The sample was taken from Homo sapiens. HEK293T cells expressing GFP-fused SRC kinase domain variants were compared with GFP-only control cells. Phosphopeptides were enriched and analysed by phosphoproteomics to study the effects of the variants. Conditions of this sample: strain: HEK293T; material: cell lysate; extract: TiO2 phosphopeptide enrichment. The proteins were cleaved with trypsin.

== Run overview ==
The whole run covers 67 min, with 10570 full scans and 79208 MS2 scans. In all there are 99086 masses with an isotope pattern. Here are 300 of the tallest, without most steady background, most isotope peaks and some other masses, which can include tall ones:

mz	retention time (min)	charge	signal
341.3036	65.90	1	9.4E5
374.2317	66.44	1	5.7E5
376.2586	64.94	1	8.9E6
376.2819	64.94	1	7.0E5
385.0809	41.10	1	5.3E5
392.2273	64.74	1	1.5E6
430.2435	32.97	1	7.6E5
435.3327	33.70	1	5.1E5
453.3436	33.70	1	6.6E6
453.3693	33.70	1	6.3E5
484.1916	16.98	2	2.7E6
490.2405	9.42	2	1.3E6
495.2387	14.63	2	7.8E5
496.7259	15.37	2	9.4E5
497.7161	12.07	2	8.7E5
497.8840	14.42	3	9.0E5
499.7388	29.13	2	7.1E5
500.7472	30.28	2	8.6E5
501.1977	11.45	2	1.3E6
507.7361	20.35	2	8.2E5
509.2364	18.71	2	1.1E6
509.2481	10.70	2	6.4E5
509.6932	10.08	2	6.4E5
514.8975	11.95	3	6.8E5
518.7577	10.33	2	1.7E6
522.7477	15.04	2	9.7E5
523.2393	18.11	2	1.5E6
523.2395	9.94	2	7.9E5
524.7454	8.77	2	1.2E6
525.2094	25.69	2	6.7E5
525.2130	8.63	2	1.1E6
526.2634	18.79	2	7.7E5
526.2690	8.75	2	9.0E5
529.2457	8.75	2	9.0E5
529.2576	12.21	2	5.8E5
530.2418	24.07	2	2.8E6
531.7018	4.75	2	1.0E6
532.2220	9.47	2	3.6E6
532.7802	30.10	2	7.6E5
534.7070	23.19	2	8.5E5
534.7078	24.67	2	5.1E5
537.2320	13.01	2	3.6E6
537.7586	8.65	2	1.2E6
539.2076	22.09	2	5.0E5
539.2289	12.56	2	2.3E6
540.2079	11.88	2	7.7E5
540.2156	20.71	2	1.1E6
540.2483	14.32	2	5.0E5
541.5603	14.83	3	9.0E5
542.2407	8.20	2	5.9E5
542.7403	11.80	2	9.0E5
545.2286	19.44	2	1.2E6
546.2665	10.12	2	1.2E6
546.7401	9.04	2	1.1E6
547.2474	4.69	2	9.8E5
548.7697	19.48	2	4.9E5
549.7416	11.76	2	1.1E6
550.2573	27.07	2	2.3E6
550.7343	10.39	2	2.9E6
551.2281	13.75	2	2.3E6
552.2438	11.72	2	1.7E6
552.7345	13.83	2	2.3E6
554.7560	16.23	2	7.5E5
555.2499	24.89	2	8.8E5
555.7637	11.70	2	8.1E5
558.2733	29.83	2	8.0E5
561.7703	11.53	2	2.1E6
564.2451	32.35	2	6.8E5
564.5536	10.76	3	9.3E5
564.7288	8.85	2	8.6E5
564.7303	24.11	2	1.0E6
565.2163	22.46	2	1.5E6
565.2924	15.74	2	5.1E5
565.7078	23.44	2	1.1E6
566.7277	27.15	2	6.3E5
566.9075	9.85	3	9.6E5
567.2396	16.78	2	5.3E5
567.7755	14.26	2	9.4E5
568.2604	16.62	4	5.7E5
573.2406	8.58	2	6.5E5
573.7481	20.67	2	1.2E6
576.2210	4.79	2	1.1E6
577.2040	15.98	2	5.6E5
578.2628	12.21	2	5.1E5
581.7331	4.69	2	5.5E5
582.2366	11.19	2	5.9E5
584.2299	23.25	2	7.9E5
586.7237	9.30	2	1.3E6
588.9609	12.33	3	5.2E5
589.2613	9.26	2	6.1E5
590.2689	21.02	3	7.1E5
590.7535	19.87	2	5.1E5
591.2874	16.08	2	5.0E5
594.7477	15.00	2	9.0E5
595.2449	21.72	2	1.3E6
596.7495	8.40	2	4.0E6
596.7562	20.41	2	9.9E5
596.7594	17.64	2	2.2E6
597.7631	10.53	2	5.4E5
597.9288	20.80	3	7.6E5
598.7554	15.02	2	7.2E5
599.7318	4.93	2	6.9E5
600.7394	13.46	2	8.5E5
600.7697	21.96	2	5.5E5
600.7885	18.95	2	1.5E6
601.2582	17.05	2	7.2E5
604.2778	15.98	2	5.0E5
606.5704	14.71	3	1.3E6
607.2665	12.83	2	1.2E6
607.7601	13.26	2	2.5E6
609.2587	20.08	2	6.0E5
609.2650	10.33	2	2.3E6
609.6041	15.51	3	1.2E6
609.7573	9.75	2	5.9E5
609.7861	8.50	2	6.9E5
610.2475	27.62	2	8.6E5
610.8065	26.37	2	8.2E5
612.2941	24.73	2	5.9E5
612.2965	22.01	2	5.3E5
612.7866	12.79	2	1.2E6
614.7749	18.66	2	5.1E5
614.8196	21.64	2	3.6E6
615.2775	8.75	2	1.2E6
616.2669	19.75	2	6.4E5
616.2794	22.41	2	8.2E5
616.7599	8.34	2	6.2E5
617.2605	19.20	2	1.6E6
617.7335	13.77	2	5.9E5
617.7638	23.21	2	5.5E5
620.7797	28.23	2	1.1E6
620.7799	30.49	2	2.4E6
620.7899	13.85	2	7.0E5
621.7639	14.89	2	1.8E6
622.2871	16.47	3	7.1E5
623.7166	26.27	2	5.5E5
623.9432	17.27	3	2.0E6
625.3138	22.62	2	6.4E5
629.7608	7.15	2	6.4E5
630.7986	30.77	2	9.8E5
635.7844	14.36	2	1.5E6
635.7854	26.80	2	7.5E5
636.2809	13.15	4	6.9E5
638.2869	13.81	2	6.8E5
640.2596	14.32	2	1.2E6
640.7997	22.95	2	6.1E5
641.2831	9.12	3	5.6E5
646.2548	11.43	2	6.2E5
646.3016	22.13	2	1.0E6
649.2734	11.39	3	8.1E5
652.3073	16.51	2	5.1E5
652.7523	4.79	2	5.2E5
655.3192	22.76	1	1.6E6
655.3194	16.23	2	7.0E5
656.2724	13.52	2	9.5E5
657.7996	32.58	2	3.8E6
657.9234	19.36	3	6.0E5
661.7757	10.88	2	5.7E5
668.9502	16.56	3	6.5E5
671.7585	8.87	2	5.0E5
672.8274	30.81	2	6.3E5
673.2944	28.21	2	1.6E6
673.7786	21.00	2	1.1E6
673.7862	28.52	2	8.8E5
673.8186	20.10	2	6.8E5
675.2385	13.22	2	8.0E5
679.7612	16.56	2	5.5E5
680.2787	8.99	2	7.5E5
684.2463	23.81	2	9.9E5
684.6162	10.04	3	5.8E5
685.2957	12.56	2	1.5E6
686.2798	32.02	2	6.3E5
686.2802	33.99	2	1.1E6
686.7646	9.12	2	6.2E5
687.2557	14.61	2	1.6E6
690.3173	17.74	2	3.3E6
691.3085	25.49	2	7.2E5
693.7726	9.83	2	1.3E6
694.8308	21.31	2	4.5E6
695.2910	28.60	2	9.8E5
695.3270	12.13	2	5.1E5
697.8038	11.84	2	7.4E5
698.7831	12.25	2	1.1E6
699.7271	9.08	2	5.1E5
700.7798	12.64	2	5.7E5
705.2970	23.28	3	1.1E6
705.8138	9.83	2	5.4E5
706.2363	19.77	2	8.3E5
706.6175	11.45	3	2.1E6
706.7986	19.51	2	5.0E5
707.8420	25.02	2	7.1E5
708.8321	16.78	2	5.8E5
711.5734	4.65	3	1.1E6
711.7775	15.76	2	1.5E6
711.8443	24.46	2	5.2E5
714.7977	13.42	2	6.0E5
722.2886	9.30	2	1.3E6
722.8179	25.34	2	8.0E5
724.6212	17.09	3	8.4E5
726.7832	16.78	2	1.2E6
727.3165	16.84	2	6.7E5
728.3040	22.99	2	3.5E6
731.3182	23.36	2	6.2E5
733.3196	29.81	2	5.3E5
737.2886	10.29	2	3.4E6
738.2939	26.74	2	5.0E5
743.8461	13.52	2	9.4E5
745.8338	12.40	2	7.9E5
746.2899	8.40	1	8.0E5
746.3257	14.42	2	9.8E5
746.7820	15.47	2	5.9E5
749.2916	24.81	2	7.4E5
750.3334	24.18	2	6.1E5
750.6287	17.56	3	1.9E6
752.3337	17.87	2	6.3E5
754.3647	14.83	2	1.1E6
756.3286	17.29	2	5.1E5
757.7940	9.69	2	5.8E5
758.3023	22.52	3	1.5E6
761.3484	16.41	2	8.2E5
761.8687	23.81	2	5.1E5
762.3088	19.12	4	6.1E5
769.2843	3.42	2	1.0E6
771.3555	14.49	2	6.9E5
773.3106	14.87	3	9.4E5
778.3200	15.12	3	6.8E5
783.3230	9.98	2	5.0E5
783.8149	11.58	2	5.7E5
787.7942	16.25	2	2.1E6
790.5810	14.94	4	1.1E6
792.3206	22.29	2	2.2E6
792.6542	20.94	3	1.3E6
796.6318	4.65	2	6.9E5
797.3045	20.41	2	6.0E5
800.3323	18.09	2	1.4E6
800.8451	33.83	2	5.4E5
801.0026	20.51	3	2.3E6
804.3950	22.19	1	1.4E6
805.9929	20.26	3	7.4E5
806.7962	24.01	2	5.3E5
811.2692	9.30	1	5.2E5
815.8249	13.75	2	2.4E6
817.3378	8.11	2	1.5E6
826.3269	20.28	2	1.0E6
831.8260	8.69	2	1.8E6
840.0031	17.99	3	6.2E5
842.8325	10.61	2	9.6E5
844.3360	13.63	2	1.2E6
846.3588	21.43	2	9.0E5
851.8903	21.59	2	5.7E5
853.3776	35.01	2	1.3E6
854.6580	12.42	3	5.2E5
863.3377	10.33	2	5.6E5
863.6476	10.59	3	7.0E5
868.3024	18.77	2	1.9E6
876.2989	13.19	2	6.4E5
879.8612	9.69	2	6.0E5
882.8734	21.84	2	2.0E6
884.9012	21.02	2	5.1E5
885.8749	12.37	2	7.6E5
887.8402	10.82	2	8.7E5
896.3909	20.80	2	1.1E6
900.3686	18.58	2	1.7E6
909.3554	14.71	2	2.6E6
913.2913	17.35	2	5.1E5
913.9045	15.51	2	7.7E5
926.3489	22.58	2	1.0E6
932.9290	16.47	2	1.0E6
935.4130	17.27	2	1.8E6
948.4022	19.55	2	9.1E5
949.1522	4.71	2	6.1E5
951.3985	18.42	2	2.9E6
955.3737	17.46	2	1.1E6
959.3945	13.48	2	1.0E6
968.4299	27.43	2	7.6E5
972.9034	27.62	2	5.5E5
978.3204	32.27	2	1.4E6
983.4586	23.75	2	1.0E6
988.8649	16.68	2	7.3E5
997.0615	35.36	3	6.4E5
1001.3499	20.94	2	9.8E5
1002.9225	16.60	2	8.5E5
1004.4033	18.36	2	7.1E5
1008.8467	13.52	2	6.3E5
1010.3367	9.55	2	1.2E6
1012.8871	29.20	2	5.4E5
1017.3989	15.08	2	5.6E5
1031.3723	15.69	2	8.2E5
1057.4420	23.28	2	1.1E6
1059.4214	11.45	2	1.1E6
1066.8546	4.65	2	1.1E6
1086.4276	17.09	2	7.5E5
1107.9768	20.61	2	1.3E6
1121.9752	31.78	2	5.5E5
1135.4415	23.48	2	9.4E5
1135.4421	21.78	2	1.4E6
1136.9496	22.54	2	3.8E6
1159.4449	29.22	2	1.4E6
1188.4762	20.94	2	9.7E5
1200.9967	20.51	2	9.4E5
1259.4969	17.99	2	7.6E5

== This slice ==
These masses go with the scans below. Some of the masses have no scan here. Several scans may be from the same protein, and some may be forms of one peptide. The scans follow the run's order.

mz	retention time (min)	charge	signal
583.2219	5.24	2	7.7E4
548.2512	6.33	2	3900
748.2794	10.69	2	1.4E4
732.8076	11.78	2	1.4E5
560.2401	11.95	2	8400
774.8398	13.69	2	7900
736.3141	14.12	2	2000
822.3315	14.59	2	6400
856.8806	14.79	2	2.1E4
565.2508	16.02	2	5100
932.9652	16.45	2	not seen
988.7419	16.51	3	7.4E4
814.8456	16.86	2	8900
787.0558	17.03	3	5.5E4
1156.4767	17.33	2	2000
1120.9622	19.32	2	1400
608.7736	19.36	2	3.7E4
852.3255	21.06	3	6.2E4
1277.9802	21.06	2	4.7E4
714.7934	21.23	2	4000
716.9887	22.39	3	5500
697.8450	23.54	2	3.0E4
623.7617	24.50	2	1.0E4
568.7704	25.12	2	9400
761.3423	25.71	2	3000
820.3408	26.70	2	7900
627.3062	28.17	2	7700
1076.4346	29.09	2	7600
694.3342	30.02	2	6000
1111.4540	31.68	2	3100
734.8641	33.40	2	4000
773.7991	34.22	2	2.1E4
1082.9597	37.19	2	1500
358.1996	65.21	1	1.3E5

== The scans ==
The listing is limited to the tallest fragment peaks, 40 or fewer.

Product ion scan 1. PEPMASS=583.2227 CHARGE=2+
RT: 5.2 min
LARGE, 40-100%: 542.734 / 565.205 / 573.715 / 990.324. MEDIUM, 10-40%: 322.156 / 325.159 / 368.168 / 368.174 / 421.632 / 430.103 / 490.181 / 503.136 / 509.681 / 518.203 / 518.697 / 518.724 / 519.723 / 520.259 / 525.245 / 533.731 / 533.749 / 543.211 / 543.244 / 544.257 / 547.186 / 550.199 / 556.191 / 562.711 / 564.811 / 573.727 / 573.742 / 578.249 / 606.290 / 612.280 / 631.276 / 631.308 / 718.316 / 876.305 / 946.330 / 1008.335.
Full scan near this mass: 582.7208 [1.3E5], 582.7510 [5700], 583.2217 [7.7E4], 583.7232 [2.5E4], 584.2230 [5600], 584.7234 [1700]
Leading candidate: not identified

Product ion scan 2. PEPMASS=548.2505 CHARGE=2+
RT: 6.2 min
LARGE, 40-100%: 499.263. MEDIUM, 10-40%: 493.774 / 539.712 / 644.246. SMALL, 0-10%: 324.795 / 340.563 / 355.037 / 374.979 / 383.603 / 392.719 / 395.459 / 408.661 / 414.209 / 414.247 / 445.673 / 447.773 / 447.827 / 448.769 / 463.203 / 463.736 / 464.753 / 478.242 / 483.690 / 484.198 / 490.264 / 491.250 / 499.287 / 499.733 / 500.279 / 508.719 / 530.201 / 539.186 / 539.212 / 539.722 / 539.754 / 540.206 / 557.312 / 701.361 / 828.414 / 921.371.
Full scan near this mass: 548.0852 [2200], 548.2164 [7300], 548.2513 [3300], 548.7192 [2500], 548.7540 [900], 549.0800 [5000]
Leading candidate: AVSGGS(ph)PERR
Estimated confidence: tentative
Could also be: AVS(ph)GGSPERR (speculative)
Positional isomers that this scan does not fully resolve.
Protein: Coiled-coil domain-containing protein 120 (CCDC120, Q96HB5)
Annotated peaks for the leading candidate: y8-H3PO4 2+ 414.209, y8 2+ 463.203, y9-H3PO4 2+ 463.736, p-H3PO4 2+ 499.263, b6 539.186, y4 557.312, b9 921.371

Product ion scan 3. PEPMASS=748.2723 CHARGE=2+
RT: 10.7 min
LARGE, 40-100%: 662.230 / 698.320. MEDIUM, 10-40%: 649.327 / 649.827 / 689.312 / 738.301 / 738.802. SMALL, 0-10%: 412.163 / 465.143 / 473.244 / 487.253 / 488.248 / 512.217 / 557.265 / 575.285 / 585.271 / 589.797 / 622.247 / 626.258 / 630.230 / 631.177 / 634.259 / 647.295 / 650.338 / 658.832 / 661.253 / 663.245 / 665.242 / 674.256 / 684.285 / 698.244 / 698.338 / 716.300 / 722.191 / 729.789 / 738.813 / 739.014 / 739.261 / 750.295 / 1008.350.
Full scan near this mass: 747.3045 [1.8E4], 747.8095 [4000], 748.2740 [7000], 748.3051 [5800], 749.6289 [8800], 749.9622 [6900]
Leading candidate: TAPGM(ox)GDQS(ph)GC(cam)YR
Estimated confidence: tentative
Could also be: TAPGM(ox)GDQSGC(cam)Y(ph)R (speculative)
Positional isomers that this scan does not fully resolve.
Protein: RNA-binding protein 4 (RBM4, Q9BWF3) (or a close relative), if the peptide is right
Annotated peaks for the leading candidate: y11-CH4SO 2+ 630.230, y11 2+ 662.230, p-H2O 2+ 739.261

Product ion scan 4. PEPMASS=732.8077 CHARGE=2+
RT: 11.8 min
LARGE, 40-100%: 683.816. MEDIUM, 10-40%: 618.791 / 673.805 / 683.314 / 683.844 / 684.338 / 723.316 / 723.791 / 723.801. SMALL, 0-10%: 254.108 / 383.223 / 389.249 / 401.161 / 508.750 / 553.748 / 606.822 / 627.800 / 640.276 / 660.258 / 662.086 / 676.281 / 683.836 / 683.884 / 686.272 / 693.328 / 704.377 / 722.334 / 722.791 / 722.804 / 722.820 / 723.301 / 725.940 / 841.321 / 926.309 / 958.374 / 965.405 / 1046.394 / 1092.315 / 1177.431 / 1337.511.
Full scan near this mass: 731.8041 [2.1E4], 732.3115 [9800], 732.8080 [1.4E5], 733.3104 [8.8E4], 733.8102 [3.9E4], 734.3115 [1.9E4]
Leading candidate: SRSESETS(ph)TMAAK
Estimated confidence: speculative
Could also be: SRSESET(ph)STMAAK (speculative); S(ph)RSESETSTMAAK (speculative); SRSESETST(ph)MAAK (speculative)
Positional isomers that this scan does not fully resolve.
Protein: Protein ARK2N (ARK2N, Q96B23), if the peptide is right
Annotated peaks for the leading candidate: b6 676.281, p-H3PO4 2+ 683.816, p-H2O 2+ 723.801, b8-H2O 926.309

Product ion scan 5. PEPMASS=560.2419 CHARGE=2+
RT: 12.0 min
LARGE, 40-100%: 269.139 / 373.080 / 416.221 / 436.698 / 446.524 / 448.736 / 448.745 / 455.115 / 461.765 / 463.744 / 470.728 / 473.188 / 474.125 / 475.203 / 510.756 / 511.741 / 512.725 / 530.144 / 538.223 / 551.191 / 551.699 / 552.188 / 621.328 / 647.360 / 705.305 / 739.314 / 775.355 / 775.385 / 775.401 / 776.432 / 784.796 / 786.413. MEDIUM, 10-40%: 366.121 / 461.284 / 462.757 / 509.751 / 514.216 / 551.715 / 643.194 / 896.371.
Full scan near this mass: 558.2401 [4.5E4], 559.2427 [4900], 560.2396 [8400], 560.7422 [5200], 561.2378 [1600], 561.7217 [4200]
Leading candidate: TY(ph)EDIDKR
Estimated confidence: fair
Could also be: T(ph)YEDIDKR (speculative)
Positional isomers that this scan does not fully resolve.
Protein: Small ribosomal subunit protein mS22 (MRPS22, P82650)
Annotated peaks for the leading candidate: b7 2+ 473.188, b3 474.125, y6 775.401

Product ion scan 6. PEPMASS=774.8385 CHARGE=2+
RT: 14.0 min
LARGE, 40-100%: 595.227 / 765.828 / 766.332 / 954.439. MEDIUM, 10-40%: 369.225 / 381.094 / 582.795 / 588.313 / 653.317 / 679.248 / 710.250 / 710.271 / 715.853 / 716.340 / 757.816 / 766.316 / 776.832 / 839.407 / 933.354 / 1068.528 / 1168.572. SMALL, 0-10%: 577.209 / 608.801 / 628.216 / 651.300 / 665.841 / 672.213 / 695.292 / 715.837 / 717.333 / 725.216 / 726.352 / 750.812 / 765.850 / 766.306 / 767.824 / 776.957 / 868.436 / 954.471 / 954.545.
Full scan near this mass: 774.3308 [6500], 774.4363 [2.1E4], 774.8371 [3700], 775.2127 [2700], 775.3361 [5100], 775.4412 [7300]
Leading candidate: no reliable match

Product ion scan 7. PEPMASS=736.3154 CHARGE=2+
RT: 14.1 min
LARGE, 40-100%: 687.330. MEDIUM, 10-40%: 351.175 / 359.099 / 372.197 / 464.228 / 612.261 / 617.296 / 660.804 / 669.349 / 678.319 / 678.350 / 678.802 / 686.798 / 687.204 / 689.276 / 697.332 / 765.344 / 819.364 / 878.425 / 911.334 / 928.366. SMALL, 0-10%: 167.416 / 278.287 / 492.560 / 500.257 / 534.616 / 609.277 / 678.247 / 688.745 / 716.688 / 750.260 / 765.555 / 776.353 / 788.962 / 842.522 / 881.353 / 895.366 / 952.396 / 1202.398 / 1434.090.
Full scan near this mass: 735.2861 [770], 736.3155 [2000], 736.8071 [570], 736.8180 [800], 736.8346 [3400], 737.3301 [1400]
Leading candidate: AS(ph)PNGSISSAGNSSR
Estimated confidence: good
Could also be: n/a
Protein: BTB/POZ domain-containing protein 10 (BTBD10, Q9BSF8)
Annotated peaks: y13 2+ 617.296, y7 678.319, p-H3PO4 2+ 687.330, b7-H2O 689.276, y8 765.344, y9 878.425, b9 881.353, b10 952.396

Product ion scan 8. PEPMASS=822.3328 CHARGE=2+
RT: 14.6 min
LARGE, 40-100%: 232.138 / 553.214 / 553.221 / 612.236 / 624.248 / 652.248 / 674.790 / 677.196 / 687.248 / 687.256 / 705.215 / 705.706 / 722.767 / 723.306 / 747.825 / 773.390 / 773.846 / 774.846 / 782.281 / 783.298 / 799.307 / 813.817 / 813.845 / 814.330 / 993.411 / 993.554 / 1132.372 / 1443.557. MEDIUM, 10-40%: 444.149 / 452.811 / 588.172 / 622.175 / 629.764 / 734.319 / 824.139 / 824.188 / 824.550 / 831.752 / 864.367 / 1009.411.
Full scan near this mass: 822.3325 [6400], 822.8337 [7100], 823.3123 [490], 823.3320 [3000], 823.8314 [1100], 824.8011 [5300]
Leading candidate: TVY(ph)HAEEVQC(cam)DGR
Estimated confidence: firm
Could also be: n/a
Protein: Cysteine and glycine-rich protein 2 (CSRP2, Q16527)
Annotated peaks: y2 232.138, b3 444.149, a5 624.248, b5 652.248, y6 734.319, p-NH3 2+ 813.817, b8 1009.411, y11 1443.557

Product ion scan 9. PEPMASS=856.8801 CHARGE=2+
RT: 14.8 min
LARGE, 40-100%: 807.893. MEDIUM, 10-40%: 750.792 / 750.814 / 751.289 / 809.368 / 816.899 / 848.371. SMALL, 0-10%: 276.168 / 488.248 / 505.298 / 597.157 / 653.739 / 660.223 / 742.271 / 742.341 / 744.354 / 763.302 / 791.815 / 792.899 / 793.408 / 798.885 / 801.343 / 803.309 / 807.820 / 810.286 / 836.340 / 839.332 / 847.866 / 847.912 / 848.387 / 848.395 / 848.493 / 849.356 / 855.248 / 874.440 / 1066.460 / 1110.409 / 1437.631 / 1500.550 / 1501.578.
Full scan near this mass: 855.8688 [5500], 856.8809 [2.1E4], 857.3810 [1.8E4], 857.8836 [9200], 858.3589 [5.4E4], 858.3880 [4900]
Leading candidate: TEVSETARPSS(ph)PDTR
Estimated confidence: fair
Could also be: TEVSETARPS(ph)SPDTR (speculative)
Positional isomers that this scan does not fully resolve.
Protein: Zinc finger BED domain-containing protein 4 (ZBED4, O75132)
Annotated peaks for the leading candidate: y2 276.168, y4 488.248, y6 742.271, p-H3PO4 2+ 807.893, y7 839.332, p-H2O 2+ 847.866, p-NH3 2+ 848.371, b8 874.440, y9 1066.460

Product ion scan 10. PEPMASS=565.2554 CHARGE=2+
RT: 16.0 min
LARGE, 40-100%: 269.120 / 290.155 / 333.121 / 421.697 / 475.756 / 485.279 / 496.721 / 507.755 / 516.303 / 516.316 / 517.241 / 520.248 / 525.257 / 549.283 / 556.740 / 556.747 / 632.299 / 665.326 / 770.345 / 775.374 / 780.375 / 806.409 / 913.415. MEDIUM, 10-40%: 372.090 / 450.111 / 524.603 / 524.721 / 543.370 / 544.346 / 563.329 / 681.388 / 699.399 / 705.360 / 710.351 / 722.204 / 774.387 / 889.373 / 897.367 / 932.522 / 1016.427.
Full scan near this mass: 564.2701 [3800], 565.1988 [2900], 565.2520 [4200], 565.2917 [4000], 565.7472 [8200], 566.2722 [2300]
Leading candidate: M(ox)ANSS(ph)PVLSK
Estimated confidence: tentative
Could also be: M(ox)ANSSPVLS(ph)K (speculative)
Positional isomers that this scan does not fully resolve.
Protein: Pre-mRNA-splicing factor CWC25 homolog (CWC25, Q9NXE8), if the peptide is right
Annotated peaks for the leading candidate: b3 333.121, p-NH3 2+ 556.740, y7-H3PO4 699.399, y6 710.351

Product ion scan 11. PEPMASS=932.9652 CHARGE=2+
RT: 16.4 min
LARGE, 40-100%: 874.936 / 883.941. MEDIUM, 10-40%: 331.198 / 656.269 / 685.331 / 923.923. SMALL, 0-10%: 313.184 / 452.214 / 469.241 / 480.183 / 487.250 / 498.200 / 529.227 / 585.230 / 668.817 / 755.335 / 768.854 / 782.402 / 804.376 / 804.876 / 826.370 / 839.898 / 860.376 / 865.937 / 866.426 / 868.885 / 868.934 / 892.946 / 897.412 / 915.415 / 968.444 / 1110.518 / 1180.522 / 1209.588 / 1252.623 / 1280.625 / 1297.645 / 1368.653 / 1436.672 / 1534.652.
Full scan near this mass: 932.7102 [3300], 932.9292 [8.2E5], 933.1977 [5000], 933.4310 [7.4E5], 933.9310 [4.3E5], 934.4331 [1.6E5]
Leading candidate: LDLENAVLM(ox)QELMAMK
Estimated confidence: speculative
Could also be: LDLENAVLMQELM(ox)AMK (speculative); LDLENAVLMQELMAM(ox)K (speculative)
Positional isomers that this scan does not fully resolve.
Protein: Colorectal mutant cancer protein (MCC, P23508), if the peptide is right
Annotated peaks for the leading candidate: y9 1110.518, y10 1209.588, y11 1280.625, b12-NH3 1368.653

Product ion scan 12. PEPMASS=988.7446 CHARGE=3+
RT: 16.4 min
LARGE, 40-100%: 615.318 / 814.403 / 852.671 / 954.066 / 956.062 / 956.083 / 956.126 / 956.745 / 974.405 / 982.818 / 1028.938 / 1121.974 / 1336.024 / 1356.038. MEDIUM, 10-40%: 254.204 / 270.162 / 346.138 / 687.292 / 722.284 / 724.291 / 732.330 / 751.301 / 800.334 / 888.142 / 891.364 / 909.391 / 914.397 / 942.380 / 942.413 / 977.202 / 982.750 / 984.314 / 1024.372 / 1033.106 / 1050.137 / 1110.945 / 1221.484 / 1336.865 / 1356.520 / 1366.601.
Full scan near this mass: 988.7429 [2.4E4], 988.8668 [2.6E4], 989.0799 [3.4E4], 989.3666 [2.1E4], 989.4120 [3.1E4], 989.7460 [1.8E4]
Leading candidate: RPGT(ph)QGHLGPEKEEEESDGEPEDSSTS
Estimated confidence: tentative
Could also be: RPGTQGHLGPEKEEEES(ph)DGEPEDSSTS (speculative)
Positional isomers that this scan does not fully resolve.
Protein: DIS3-like exonuclease 2 (DIS3L2, Q8IYB7), if the peptide is right
Annotated peaks for the leading candidate: y7 722.284, b15-H3PO4 2+ 814.403, y17 2+ 942.380, p-H3PO4 3+ 956.083, p-H2O 3+ 982.750, b18 2+ 1028.938, b20 2+ 1121.974, b24 2+ 1336.024, y25 2+ 1356.038

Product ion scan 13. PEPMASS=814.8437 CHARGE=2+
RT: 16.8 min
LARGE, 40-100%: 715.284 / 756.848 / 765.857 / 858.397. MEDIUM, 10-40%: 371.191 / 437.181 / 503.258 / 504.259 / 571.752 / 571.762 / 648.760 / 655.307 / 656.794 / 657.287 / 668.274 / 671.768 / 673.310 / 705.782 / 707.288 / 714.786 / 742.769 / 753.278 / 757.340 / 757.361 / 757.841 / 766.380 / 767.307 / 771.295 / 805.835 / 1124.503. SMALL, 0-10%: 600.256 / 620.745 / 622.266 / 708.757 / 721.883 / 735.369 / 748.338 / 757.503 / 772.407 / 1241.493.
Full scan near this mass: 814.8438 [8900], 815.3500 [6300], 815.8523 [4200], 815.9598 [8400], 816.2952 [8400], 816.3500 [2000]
Leading candidate: TVSTS(ph)SQPEENVDR
Estimated confidence: tentative
Could also be: TVSTSS(ph)QPEENVDR (speculative)
Positional isomers that this scan does not fully resolve.
Protein: Tyrosine-protein kinase ABL2 (ABL2, P42684)
Annotated peaks for the leading candidate: b4-H2O 371.191, y4 503.258, y10-H3PO4 2+ 571.762, y10 2+ 620.745, b7-H3PO4 673.310, y12-H2O 2+ 705.782, y12 2+ 714.786, y12 2+ isotope 715.284, b7-H2O 753.278, p-H3PO4 2+ 765.857, b7 771.295, p-H2O 2+ 805.835, y7 858.397

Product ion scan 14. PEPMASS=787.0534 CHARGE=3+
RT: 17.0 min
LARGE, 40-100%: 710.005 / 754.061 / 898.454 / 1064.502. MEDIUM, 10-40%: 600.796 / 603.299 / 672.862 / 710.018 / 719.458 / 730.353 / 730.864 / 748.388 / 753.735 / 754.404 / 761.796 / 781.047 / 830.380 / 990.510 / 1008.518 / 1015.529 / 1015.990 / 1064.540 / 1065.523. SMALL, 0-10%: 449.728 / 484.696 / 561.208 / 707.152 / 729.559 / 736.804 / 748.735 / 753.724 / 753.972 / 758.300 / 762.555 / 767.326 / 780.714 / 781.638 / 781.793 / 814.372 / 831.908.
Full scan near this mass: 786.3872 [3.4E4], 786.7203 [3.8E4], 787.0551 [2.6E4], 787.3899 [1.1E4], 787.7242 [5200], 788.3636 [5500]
Leading candidate: no confident match

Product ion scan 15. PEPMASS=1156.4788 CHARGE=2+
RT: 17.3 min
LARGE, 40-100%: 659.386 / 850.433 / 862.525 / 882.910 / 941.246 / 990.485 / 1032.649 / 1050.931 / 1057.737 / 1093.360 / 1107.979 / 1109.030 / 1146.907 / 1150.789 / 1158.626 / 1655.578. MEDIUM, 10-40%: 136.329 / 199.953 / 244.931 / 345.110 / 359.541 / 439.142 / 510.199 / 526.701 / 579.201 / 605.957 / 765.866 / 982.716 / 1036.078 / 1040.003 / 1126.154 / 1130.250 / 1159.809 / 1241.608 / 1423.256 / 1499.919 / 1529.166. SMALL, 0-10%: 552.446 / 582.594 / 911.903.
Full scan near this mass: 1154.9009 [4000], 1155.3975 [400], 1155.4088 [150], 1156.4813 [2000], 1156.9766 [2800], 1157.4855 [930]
Leading candidate: RDS(ph)S(ph)ESQLASTESDKPTTGR
Estimated confidence: speculative
Could also be: RDS(ph)SES(ph)QLASTESDKPTTGR (speculative); RDSS(ph)ES(ph)QLASTESDKPTTGR (speculative); RDSS(ph)ESQLAST(ph)ESDKPTTGR (speculative)
Positional isomers that this scan does not fully resolve.
Protein: Protein ARK2N (ARK2N, Q96B23), if the peptide is right
Annotated peaks for the leading candidate: b3 439.142, y6 659.386, y9 990.485

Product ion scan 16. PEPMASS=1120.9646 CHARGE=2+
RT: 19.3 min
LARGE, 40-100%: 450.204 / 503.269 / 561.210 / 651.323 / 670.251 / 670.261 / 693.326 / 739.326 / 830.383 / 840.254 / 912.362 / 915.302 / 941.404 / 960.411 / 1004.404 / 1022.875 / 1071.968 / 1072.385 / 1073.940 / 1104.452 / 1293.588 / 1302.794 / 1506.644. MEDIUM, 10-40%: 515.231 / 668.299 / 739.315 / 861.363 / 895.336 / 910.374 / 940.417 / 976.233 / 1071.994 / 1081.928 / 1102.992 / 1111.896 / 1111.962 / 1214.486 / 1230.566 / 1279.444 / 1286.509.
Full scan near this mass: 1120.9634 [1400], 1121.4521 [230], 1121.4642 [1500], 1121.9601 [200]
Leading candidate: SFSTGTSAGGSSSSQQNS(ph)PQMK
Estimated confidence: good
Could also be: n/a
Protein: Cytosolic carboxypeptidase-like protein 5 (AGBL5, Q8NDL9)
Annotated peaks: y4 503.269, b7 668.299, y5 670.261, b8 739.326, y7-NH3 895.336, y7 912.362, b11 940.417, y19 2+ 960.411, p-H3PO4 2+ 1071.968, p-H2O 2+ 1111.962, y10 1214.486

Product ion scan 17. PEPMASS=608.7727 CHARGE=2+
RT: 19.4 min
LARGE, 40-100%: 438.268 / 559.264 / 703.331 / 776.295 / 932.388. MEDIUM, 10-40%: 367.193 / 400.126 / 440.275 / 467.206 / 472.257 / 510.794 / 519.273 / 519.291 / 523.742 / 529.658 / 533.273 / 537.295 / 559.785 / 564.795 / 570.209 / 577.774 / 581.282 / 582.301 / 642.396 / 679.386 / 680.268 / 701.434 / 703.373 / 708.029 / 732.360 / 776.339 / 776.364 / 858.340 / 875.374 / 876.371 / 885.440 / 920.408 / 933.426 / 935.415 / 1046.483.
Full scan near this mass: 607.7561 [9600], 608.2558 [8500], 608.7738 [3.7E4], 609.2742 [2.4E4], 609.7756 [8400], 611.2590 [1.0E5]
Leading candidate: GNLGVY(ph)QETR
Estimated confidence: good
Could also be: n/a
Protein: CD2 antigen cytoplasmic tail-binding protein 2 (CD2BP2, O95400)
Annotated peaks: internal-GVY(ph) 400.126, y4 533.273, p-H3PO4 2+ 559.785, y5 776.295, y6-NH3 858.340, y6 875.374, y7 932.388

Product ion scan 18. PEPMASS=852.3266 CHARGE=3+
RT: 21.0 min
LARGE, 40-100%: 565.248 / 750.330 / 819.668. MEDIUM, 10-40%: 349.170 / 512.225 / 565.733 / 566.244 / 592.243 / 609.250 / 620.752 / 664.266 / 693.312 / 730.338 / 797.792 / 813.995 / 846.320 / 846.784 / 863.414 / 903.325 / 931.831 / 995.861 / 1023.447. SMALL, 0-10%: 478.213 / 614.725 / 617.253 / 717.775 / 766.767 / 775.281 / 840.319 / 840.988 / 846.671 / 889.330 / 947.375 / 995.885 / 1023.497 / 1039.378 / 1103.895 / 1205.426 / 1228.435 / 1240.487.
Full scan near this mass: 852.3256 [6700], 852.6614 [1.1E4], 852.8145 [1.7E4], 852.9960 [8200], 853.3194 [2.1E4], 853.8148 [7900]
Leading candidate: ERDSELS(ph)DTDSGC(cam)C(cam)LGQSESDK
Estimated confidence: good
Could also be: ERDSELSDT(ph)DSGC(cam)C(cam)LGQSESDK (speculative)
Positional isomers that this scan does not fully resolve.
Protein: E3 ubiquitin-protein ligase UHRF1 (UHRF1, Q96T88)
Annotated peaks for the leading candidate: y3 349.170, y4 478.213, y9 2+ 512.225, y5 565.248, b10-H3PO4 2+ 565.733, y10 2+ 592.243, b11-H3PO4 2+ 609.250, b10 2+ 614.725, b5 617.253, y11 2+ 620.752, y12 2+ 664.266, y6 693.312, b13-H3PO4 2+ 717.775, b6 730.338, y7 750.330, b13 2+ 766.767, b14-H3PO4 2+ 797.792, p-H3PO4 3+ 819.668, p-H2O 3+ 846.320, b14 2+ 846.784, y8 863.414, b15 2+ 903.325, b16 2+ 931.831, b17 2+ 995.861, y9 1023.447, b18 2+ 1039.378, b19 2+ 1103.895, b10 1228.435, y11 1240.487

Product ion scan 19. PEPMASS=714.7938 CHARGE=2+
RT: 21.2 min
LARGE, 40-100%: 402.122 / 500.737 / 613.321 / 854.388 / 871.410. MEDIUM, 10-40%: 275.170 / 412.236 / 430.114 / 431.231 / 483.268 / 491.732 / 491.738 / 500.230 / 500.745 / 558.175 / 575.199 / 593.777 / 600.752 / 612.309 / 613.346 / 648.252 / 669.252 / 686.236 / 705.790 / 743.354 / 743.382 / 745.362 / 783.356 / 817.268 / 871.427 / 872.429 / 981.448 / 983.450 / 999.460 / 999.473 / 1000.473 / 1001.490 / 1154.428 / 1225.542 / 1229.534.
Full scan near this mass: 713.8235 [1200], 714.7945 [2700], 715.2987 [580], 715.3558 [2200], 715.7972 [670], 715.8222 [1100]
Leading candidate: Y(ph)WQQMEAHAGK
Estimated confidence: firm
Could also be: n/a
Protein: Zinc finger CCCH domain-containing protein 7B (ZC3H7B, Q9UGR2)
Annotated peaks: y3 275.170, a2 402.122, y4 412.236, b2 430.114, y5 483.268, y9-NH3 2+ 491.732, y9 2+ 500.230, b3 558.175, y6 612.309, b4 686.236, p-H2O 2+ 705.790, y7 743.354, b5 817.268, y8-NH3 854.388, y8 871.410, y9-H2O 981.448, y9 999.473, y9 isotope 1000.473, b8 1154.428

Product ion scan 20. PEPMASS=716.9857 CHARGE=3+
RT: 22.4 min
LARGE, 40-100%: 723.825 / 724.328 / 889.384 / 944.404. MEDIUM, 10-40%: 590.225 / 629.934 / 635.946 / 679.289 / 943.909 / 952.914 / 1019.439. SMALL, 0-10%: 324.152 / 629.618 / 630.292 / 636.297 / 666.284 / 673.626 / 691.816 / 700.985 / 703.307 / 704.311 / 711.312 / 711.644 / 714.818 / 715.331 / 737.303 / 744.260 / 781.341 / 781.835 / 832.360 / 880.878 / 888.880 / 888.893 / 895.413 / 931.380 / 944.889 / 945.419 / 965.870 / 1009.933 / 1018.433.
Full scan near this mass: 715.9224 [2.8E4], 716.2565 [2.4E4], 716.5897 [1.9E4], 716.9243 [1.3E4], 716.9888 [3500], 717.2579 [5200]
Leading candidate: IMQNTDPHSQEY(ph)VEHLK
Estimated confidence: good
Could also be: n/a
Protein: Eukaryotic translation initiation factor 3 subunit C-like protein (EIF3CL, B5ME19) (or a close relative)
Annotated peaks: y16 3+ 679.289, b6 703.307, p-NH3 3+ 711.312, p-NH3 3+ isotope 711.644, y11-H2O 2+ 714.818, y11 2+ 723.825, y11 2+ isotope 724.328, y12 2+ 781.341, y14 2+ 888.880, y15-H2O 2+ 943.909, y15-NH3 2+ 944.404, y15 2+ 952.914, y16 2+ 1018.433

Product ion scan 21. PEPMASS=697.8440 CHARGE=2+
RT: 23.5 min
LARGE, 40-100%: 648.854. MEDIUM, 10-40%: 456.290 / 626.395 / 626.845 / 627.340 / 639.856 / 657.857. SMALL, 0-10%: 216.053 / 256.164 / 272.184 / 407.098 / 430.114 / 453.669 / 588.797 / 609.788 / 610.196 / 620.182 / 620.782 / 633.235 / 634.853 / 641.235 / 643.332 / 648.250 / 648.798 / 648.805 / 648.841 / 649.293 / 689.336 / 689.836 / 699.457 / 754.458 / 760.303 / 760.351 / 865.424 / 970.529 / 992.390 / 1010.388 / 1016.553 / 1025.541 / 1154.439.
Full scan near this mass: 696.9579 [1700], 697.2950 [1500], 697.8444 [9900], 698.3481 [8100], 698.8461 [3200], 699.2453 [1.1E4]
Leading candidate: RTS(ph)SEQAVALPR
Estimated confidence: fair
Could also be: RT(ph)SSEQAVALPR (speculative)
Positional isomers that this scan does not fully resolve.
Protein: Nuclear factor of activated T-cells, cytoplasmic 4 (NFATC4, Q14934)
Annotated peaks for the leading candidate: y4 456.290, y6 626.395, b5 641.235, p-H3PO4 2+ 648.854, p-NH3 2+ 689.336, p-NH3 2+ isotope 689.836, y7 754.458, y9 970.529, b10-H3PO4 1025.541

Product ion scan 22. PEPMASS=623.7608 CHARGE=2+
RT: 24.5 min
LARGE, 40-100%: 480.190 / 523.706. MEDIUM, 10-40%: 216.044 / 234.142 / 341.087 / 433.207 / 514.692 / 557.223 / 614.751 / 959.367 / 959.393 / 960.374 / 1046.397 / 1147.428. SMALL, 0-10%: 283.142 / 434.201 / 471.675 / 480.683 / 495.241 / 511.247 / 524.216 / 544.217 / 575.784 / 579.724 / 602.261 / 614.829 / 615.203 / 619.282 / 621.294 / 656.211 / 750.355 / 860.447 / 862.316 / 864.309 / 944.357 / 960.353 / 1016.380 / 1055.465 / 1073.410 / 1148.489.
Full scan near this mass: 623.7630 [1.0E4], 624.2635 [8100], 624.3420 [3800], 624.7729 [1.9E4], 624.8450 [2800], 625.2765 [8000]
Leading candidate: VTSPY(ph)WEER
Estimated confidence: firm
Could also be: n/a
Protein: Ubiquitin carboxyl-terminal hydrolase CYLD (CYLD, Q9NQC7)
Annotated peaks: imm. Y(ph) 216.044, y3 433.207, y6-NH3 2+ 471.675, y6 2+ 480.190, y7-H2O 2+ 514.692, y7 2+ 523.706, y4-NH3 602.261, p-H2O 2+ 614.751, y4 619.282, internal-PY(ph)WE 656.211, y5 862.316, y6 959.367, y6 isotope 960.374, y7 1046.397, y8 1147.428

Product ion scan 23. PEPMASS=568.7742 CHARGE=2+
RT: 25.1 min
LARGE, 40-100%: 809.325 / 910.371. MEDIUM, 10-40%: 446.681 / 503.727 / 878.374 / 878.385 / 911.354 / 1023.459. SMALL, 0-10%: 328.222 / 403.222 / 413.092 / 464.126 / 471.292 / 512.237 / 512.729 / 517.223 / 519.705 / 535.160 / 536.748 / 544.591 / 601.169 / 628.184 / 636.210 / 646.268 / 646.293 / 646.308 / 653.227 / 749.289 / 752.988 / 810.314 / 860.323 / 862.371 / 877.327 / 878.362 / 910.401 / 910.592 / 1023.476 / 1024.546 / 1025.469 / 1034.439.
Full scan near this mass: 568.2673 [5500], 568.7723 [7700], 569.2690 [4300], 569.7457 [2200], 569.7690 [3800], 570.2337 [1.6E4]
Leading candidate: ILTYY(ph)GAQK
Estimated confidence: good
Could also be: n/a
Protein: Helicase SRCAP (SRCAP, Q6ZRS2)
Annotated peaks: b3 328.222, y4 403.222, y7-H2O 2+ 446.681, internal-YY(ph)G 464.126, y8-NH3 2+ 503.727, y8 2+ 512.237, internal-YY(ph)GA 535.160, y5 646.268, y6 809.325, b7 862.371, y7 910.371, y8 1023.459

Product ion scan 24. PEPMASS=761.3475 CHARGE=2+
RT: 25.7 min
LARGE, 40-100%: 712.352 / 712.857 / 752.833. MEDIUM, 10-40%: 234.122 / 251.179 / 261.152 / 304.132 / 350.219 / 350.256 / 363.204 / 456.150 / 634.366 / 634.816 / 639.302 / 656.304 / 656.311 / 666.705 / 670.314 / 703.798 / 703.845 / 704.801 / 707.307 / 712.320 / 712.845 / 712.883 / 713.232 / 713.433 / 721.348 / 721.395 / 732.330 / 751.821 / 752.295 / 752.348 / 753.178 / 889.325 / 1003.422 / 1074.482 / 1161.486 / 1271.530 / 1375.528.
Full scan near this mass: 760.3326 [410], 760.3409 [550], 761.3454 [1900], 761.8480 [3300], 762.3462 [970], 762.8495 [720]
Leading candidate: LHVGNISPTC(cam)T(ph)N(deam)K
Estimated confidence: speculative
Could also be: n/a
Protein: RNA-binding protein 4 (RBM4, Q9BWF3), if the peptide is right
Annotated peaks: b3 350.219, b6 634.366, b12-H3PO4 2+ 639.302, y12 2+ 704.801, p-H3PO4 2+ 712.352, p-H3PO4 2+ isotope 712.857, b7 721.395, p-H2O 2+ 752.348, p-NH3 2+ 752.833, y10-H3PO4 1074.482, y11 1271.530

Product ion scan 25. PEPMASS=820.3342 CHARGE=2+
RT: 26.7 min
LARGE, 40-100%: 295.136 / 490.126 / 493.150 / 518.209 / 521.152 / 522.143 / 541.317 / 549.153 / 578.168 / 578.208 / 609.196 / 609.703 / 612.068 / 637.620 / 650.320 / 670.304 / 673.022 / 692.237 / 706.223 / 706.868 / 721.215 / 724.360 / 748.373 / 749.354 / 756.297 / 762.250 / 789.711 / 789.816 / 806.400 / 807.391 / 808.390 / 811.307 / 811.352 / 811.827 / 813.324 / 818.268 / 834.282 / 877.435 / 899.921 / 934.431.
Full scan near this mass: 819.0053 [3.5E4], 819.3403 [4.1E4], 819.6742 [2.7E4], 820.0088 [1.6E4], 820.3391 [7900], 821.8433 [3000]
Leading candidate: GYGY(ph)GQGAGTLNMDR
Estimated confidence: fair
Could also be: GY(ph)GYGQGAGTLNMDR (speculative)
Positional isomers that this scan does not fully resolve.
Protein: Cysteine and glycine-rich protein 2 (CSRP2, Q16527)
Annotated peaks for the leading candidate: a4 493.150, y4-NH3 518.209, b4 521.152, b5 578.168, b6 706.223, y6 749.354, p-NH3 2+ 811.827, b8 834.282, y8 877.435, y9 934.431

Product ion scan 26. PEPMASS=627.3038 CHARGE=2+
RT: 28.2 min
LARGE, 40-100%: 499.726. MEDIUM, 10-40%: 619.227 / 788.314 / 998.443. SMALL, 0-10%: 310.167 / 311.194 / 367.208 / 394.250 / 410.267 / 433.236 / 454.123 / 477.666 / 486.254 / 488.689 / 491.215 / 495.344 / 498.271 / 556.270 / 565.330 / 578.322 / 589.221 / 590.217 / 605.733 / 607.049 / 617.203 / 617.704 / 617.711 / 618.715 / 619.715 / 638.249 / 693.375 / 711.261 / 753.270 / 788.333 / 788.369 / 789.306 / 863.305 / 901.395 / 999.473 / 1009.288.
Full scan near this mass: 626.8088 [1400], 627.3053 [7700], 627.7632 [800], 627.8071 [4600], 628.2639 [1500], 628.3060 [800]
Leading candidate: AALPIAQY(ph)GNR
Estimated confidence: firm
Could also be: n/a
Protein: Probable ATP-dependent RNA helicase DHX34 (DHX34, Q14147)
Annotated peaks: y8-NH3 2+ 491.215, y8 2+ 499.726, y9 2+ 556.270, p-H3PO4 2+ 578.322, y4 589.221, y6 788.314, y7 901.395, y8 998.443

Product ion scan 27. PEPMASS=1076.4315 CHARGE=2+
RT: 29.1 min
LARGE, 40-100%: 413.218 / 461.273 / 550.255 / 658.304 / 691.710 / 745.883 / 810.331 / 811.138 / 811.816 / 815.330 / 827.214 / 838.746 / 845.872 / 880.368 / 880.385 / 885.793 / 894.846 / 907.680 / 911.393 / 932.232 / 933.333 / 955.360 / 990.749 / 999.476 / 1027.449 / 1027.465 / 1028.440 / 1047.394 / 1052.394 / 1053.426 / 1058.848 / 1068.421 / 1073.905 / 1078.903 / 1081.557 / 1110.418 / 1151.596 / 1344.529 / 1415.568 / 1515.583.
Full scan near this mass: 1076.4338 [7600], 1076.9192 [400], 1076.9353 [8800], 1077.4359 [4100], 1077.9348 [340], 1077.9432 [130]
Leading candidate: YLSADSGDADDS(ph)DADLGSAVK
Estimated confidence: fair
Could also be: YLSADSGDADDSDADLGS(ph)AVK (speculative)
Positional isomers that this scan does not fully resolve.
Protein: Transcription termination factor 1 (TTF1, Q15361)
Annotated peaks for the leading candidate: y5 461.273, b5 550.255, y17-H3PO4 2+ 810.331, b9 880.368, y18 2+ 894.846, p-H3PO4 2+ 1027.449, b11 1110.418, y15 1515.583

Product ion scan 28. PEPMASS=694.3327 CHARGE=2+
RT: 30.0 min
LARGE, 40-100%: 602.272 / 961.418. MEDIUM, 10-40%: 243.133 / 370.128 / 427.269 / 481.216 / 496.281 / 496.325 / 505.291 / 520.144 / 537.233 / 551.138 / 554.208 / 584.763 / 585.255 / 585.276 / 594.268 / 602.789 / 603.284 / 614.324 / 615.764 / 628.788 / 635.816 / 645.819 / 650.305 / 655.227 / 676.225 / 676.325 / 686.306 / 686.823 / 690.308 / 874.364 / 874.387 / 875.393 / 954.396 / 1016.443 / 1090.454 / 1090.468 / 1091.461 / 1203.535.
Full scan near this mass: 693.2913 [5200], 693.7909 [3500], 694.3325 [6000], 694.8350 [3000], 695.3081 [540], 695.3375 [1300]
Leading candidate: ALIESY(ph)QNLTR
Estimated confidence: good
Could also be: n/a
Protein: Abl interactor 1 (ABI1, Q8IZP0)
Annotated peaks: y7 2+ 481.216, b5-H2O 496.281, y9 2+ 602.272, y5-NH3 614.324, y10-NH3 2+ 650.305, y6 874.387, y6 isotope 875.393, y7 961.418, y8 1090.454, y9 1203.535

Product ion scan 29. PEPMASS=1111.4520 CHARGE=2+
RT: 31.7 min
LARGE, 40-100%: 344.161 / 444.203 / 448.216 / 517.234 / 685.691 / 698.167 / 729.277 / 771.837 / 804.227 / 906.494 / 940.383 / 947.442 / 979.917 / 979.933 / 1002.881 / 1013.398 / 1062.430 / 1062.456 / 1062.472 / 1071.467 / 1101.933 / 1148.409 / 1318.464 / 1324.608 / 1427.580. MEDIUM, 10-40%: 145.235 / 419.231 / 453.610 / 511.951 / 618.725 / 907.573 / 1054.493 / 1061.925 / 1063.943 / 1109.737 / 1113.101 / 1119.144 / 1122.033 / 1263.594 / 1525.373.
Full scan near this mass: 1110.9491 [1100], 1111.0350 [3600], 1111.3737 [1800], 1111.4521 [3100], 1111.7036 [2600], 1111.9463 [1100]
Leading candidate: unassigned

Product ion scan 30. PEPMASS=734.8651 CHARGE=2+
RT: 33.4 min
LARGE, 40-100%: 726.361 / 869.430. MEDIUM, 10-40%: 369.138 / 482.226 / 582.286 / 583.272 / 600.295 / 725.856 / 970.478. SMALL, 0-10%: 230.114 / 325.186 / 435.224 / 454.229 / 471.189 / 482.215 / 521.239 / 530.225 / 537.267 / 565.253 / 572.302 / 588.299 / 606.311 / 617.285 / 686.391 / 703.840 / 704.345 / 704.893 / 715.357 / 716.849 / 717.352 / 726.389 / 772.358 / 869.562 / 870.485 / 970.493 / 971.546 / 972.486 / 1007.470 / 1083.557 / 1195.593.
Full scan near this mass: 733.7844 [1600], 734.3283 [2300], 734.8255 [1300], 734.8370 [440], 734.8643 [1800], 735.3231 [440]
Leading candidate: QEQLTPGVVY(ph)VR
Estimated confidence: good
Could also be: n/a
Protein: MKI67 FHA domain-interacting nucleolar phosphoprotein (NIFK, Q9BYG3)
Annotated peaks: a2 230.114, b3-NH3 369.138, y7 2+ 435.224, b4-NH3 482.226, a5 572.302, b5-H2O 582.286, b5-NH3 583.272, b5 600.295, y10 2+ 606.311, y5 715.357, p-H2O 2+ 725.856, p-NH3 2+ 726.361, y7 869.430, y8 970.478, y9 1083.557

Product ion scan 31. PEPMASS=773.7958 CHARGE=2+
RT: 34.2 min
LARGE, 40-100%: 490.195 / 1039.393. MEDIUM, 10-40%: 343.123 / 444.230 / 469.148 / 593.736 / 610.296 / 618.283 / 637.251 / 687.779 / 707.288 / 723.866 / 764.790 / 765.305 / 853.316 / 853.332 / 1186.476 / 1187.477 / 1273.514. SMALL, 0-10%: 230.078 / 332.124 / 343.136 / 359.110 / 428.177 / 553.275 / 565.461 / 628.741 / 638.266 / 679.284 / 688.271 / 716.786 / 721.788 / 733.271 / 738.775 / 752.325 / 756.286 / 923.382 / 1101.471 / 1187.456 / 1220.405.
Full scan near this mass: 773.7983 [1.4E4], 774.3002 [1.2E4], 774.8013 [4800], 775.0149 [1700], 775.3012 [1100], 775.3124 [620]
Leading candidate: DGTSFGEY(ph)GGWYK
Estimated confidence: firm
Could also be: n/a
Protein: Kinesin light chain 1 (KLC1, Q07866)
Annotated peaks: b4-H2O 343.123, b5-H2O 490.195, y4 553.275, y9 2+ 593.736, y5 610.296, y10-NH3 2+ 628.741, y10 2+ 637.251, y11 2+ 687.779, y12-H2O 2+ 707.288, p-H2O 2+ 764.790, y6 853.332, y8 1039.393, y9 1186.476, y9 isotope 1187.477, y10 1273.514

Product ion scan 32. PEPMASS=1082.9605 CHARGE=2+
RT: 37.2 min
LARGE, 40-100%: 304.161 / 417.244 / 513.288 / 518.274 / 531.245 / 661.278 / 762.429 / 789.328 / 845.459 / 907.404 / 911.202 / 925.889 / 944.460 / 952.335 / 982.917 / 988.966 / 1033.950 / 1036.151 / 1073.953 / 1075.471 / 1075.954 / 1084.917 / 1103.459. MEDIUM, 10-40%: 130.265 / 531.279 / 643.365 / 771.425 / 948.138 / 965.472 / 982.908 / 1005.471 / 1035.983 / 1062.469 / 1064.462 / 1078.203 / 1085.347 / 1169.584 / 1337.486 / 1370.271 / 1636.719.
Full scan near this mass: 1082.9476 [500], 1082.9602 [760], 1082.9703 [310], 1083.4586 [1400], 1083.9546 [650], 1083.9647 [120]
Leading candidate: TVDSQGPT(ph)PVC(cam)T(ph)PTFLER
Estimated confidence: fair
Could also be: n/a
Protein: MKI67 FHA domain-interacting nucleolar phosphoprotein (NIFK, Q9BYG3), if the peptide is right
Annotated peaks: y2 304.161, y3 417.244, b5 531.245, y6 762.429, y12 2+ 789.328, y7-H3PO4 845.459, y16 2+ 982.908, y8-H3PO4 1005.471, p-H3PO4 2+ 1033.950, b10 1062.469, p-H2O 2+ 1073.953, y8 1103.459

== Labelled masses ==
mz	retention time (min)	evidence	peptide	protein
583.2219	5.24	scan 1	unassigned	-
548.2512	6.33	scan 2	AVSGGS(ph)PERR (site uncertain)	CCDC120
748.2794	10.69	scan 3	TAPGM(ox)GDQS(ph)GC(cam)YR (only a guess)	RBM4 (or a close relative), if the peptide is right
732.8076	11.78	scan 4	SRSESETS(ph)TMAAK (only a guess)	ARK2N, if the peptide is right
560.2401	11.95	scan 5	TY(ph)EDIDKR (site uncertain)	MRPS22
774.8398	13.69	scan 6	unassigned	-
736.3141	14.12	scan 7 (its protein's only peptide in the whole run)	AS(ph)PNGSISSAGNSSR	BTBD10 (rests on one peptide)
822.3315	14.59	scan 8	TVY(ph)HAEEVQC(cam)DGR	CSRP2
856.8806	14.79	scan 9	TEVSETARPSS(ph)PDTR (site uncertain)	ZBED4
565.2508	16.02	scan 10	M(ox)ANSS(ph)PVLSK (only a guess)	CWC25, if the peptide is right
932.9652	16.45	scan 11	LDLENAVLM(ox)QELMAMK (only a guess)	MCC, if the peptide is right
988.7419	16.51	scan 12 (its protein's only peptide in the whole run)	RPGT(ph)QGHLGPEKEEEESDGEPEDSSTS (only a guess)	DIS3L2, if the peptide is right (rests on one peptide)
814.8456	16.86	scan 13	TVSTS(ph)SQPEENVDR (site uncertain)	ABL2
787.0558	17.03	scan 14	unassigned	-
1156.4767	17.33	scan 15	RDS(ph)S(ph)ESQLASTESDKPTTGR (only a guess)	ARK2N, if the peptide is right
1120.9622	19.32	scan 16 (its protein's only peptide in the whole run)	SFSTGTSAGGSSSSQQNS(ph)PQMK	AGBL5 (rests on one peptide)
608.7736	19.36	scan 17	GNLGVY(ph)QETR	CD2BP2
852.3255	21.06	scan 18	ERDSELS(ph)DTDSGC(cam)C(cam)LGQSESDK (site uncertain)	UHRF1
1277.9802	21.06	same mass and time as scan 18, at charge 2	ERDSELS(ph)DTDSGC(cam)C(cam)LGQSESDK (site uncertain)	UHRF1
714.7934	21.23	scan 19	Y(ph)WQQMEAHAGK	ZC3H7B
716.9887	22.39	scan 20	IMQNTDPHSQEY(ph)VEHLK	EIF3CL (or a close relative)
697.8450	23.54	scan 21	RTS(ph)SEQAVALPR (site uncertain)	NFATC4
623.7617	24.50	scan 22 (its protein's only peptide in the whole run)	VTSPY(ph)WEER	CYLD (rests on one peptide)
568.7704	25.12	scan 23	ILTYY(ph)GAQK	SRCAP
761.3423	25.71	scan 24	LHVGNISPTC(cam)T(ph)N(deam)K (only a guess)	RBM4, if the peptide is right
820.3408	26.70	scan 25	GYGY(ph)GQGAGTLNMDR (site uncertain)	CSRP2
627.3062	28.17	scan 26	AALPIAQY(ph)GNR	DHX34
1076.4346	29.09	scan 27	YLSADSGDADDS(ph)DADLGSAVK (site uncertain)	TTF1
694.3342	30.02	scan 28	ALIESY(ph)QNLTR	ABI1
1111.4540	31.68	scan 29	unassigned	-
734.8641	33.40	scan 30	QEQLTPGVVY(ph)VR	NIFK
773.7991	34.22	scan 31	DGTSFGEY(ph)GGWYK	KLC1
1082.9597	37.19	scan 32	TVDSQGPT(ph)PVC(cam)T(ph)PTFLER (uncertain)	NIFK, if the peptide is right
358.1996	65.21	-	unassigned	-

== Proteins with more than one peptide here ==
- Scans 8 and 25: 2 peptides of Cysteine and glycine-rich protein 2 (CSRP2, Q16527). These scans cover residues 16-28 and 70-84 of its 193 residues.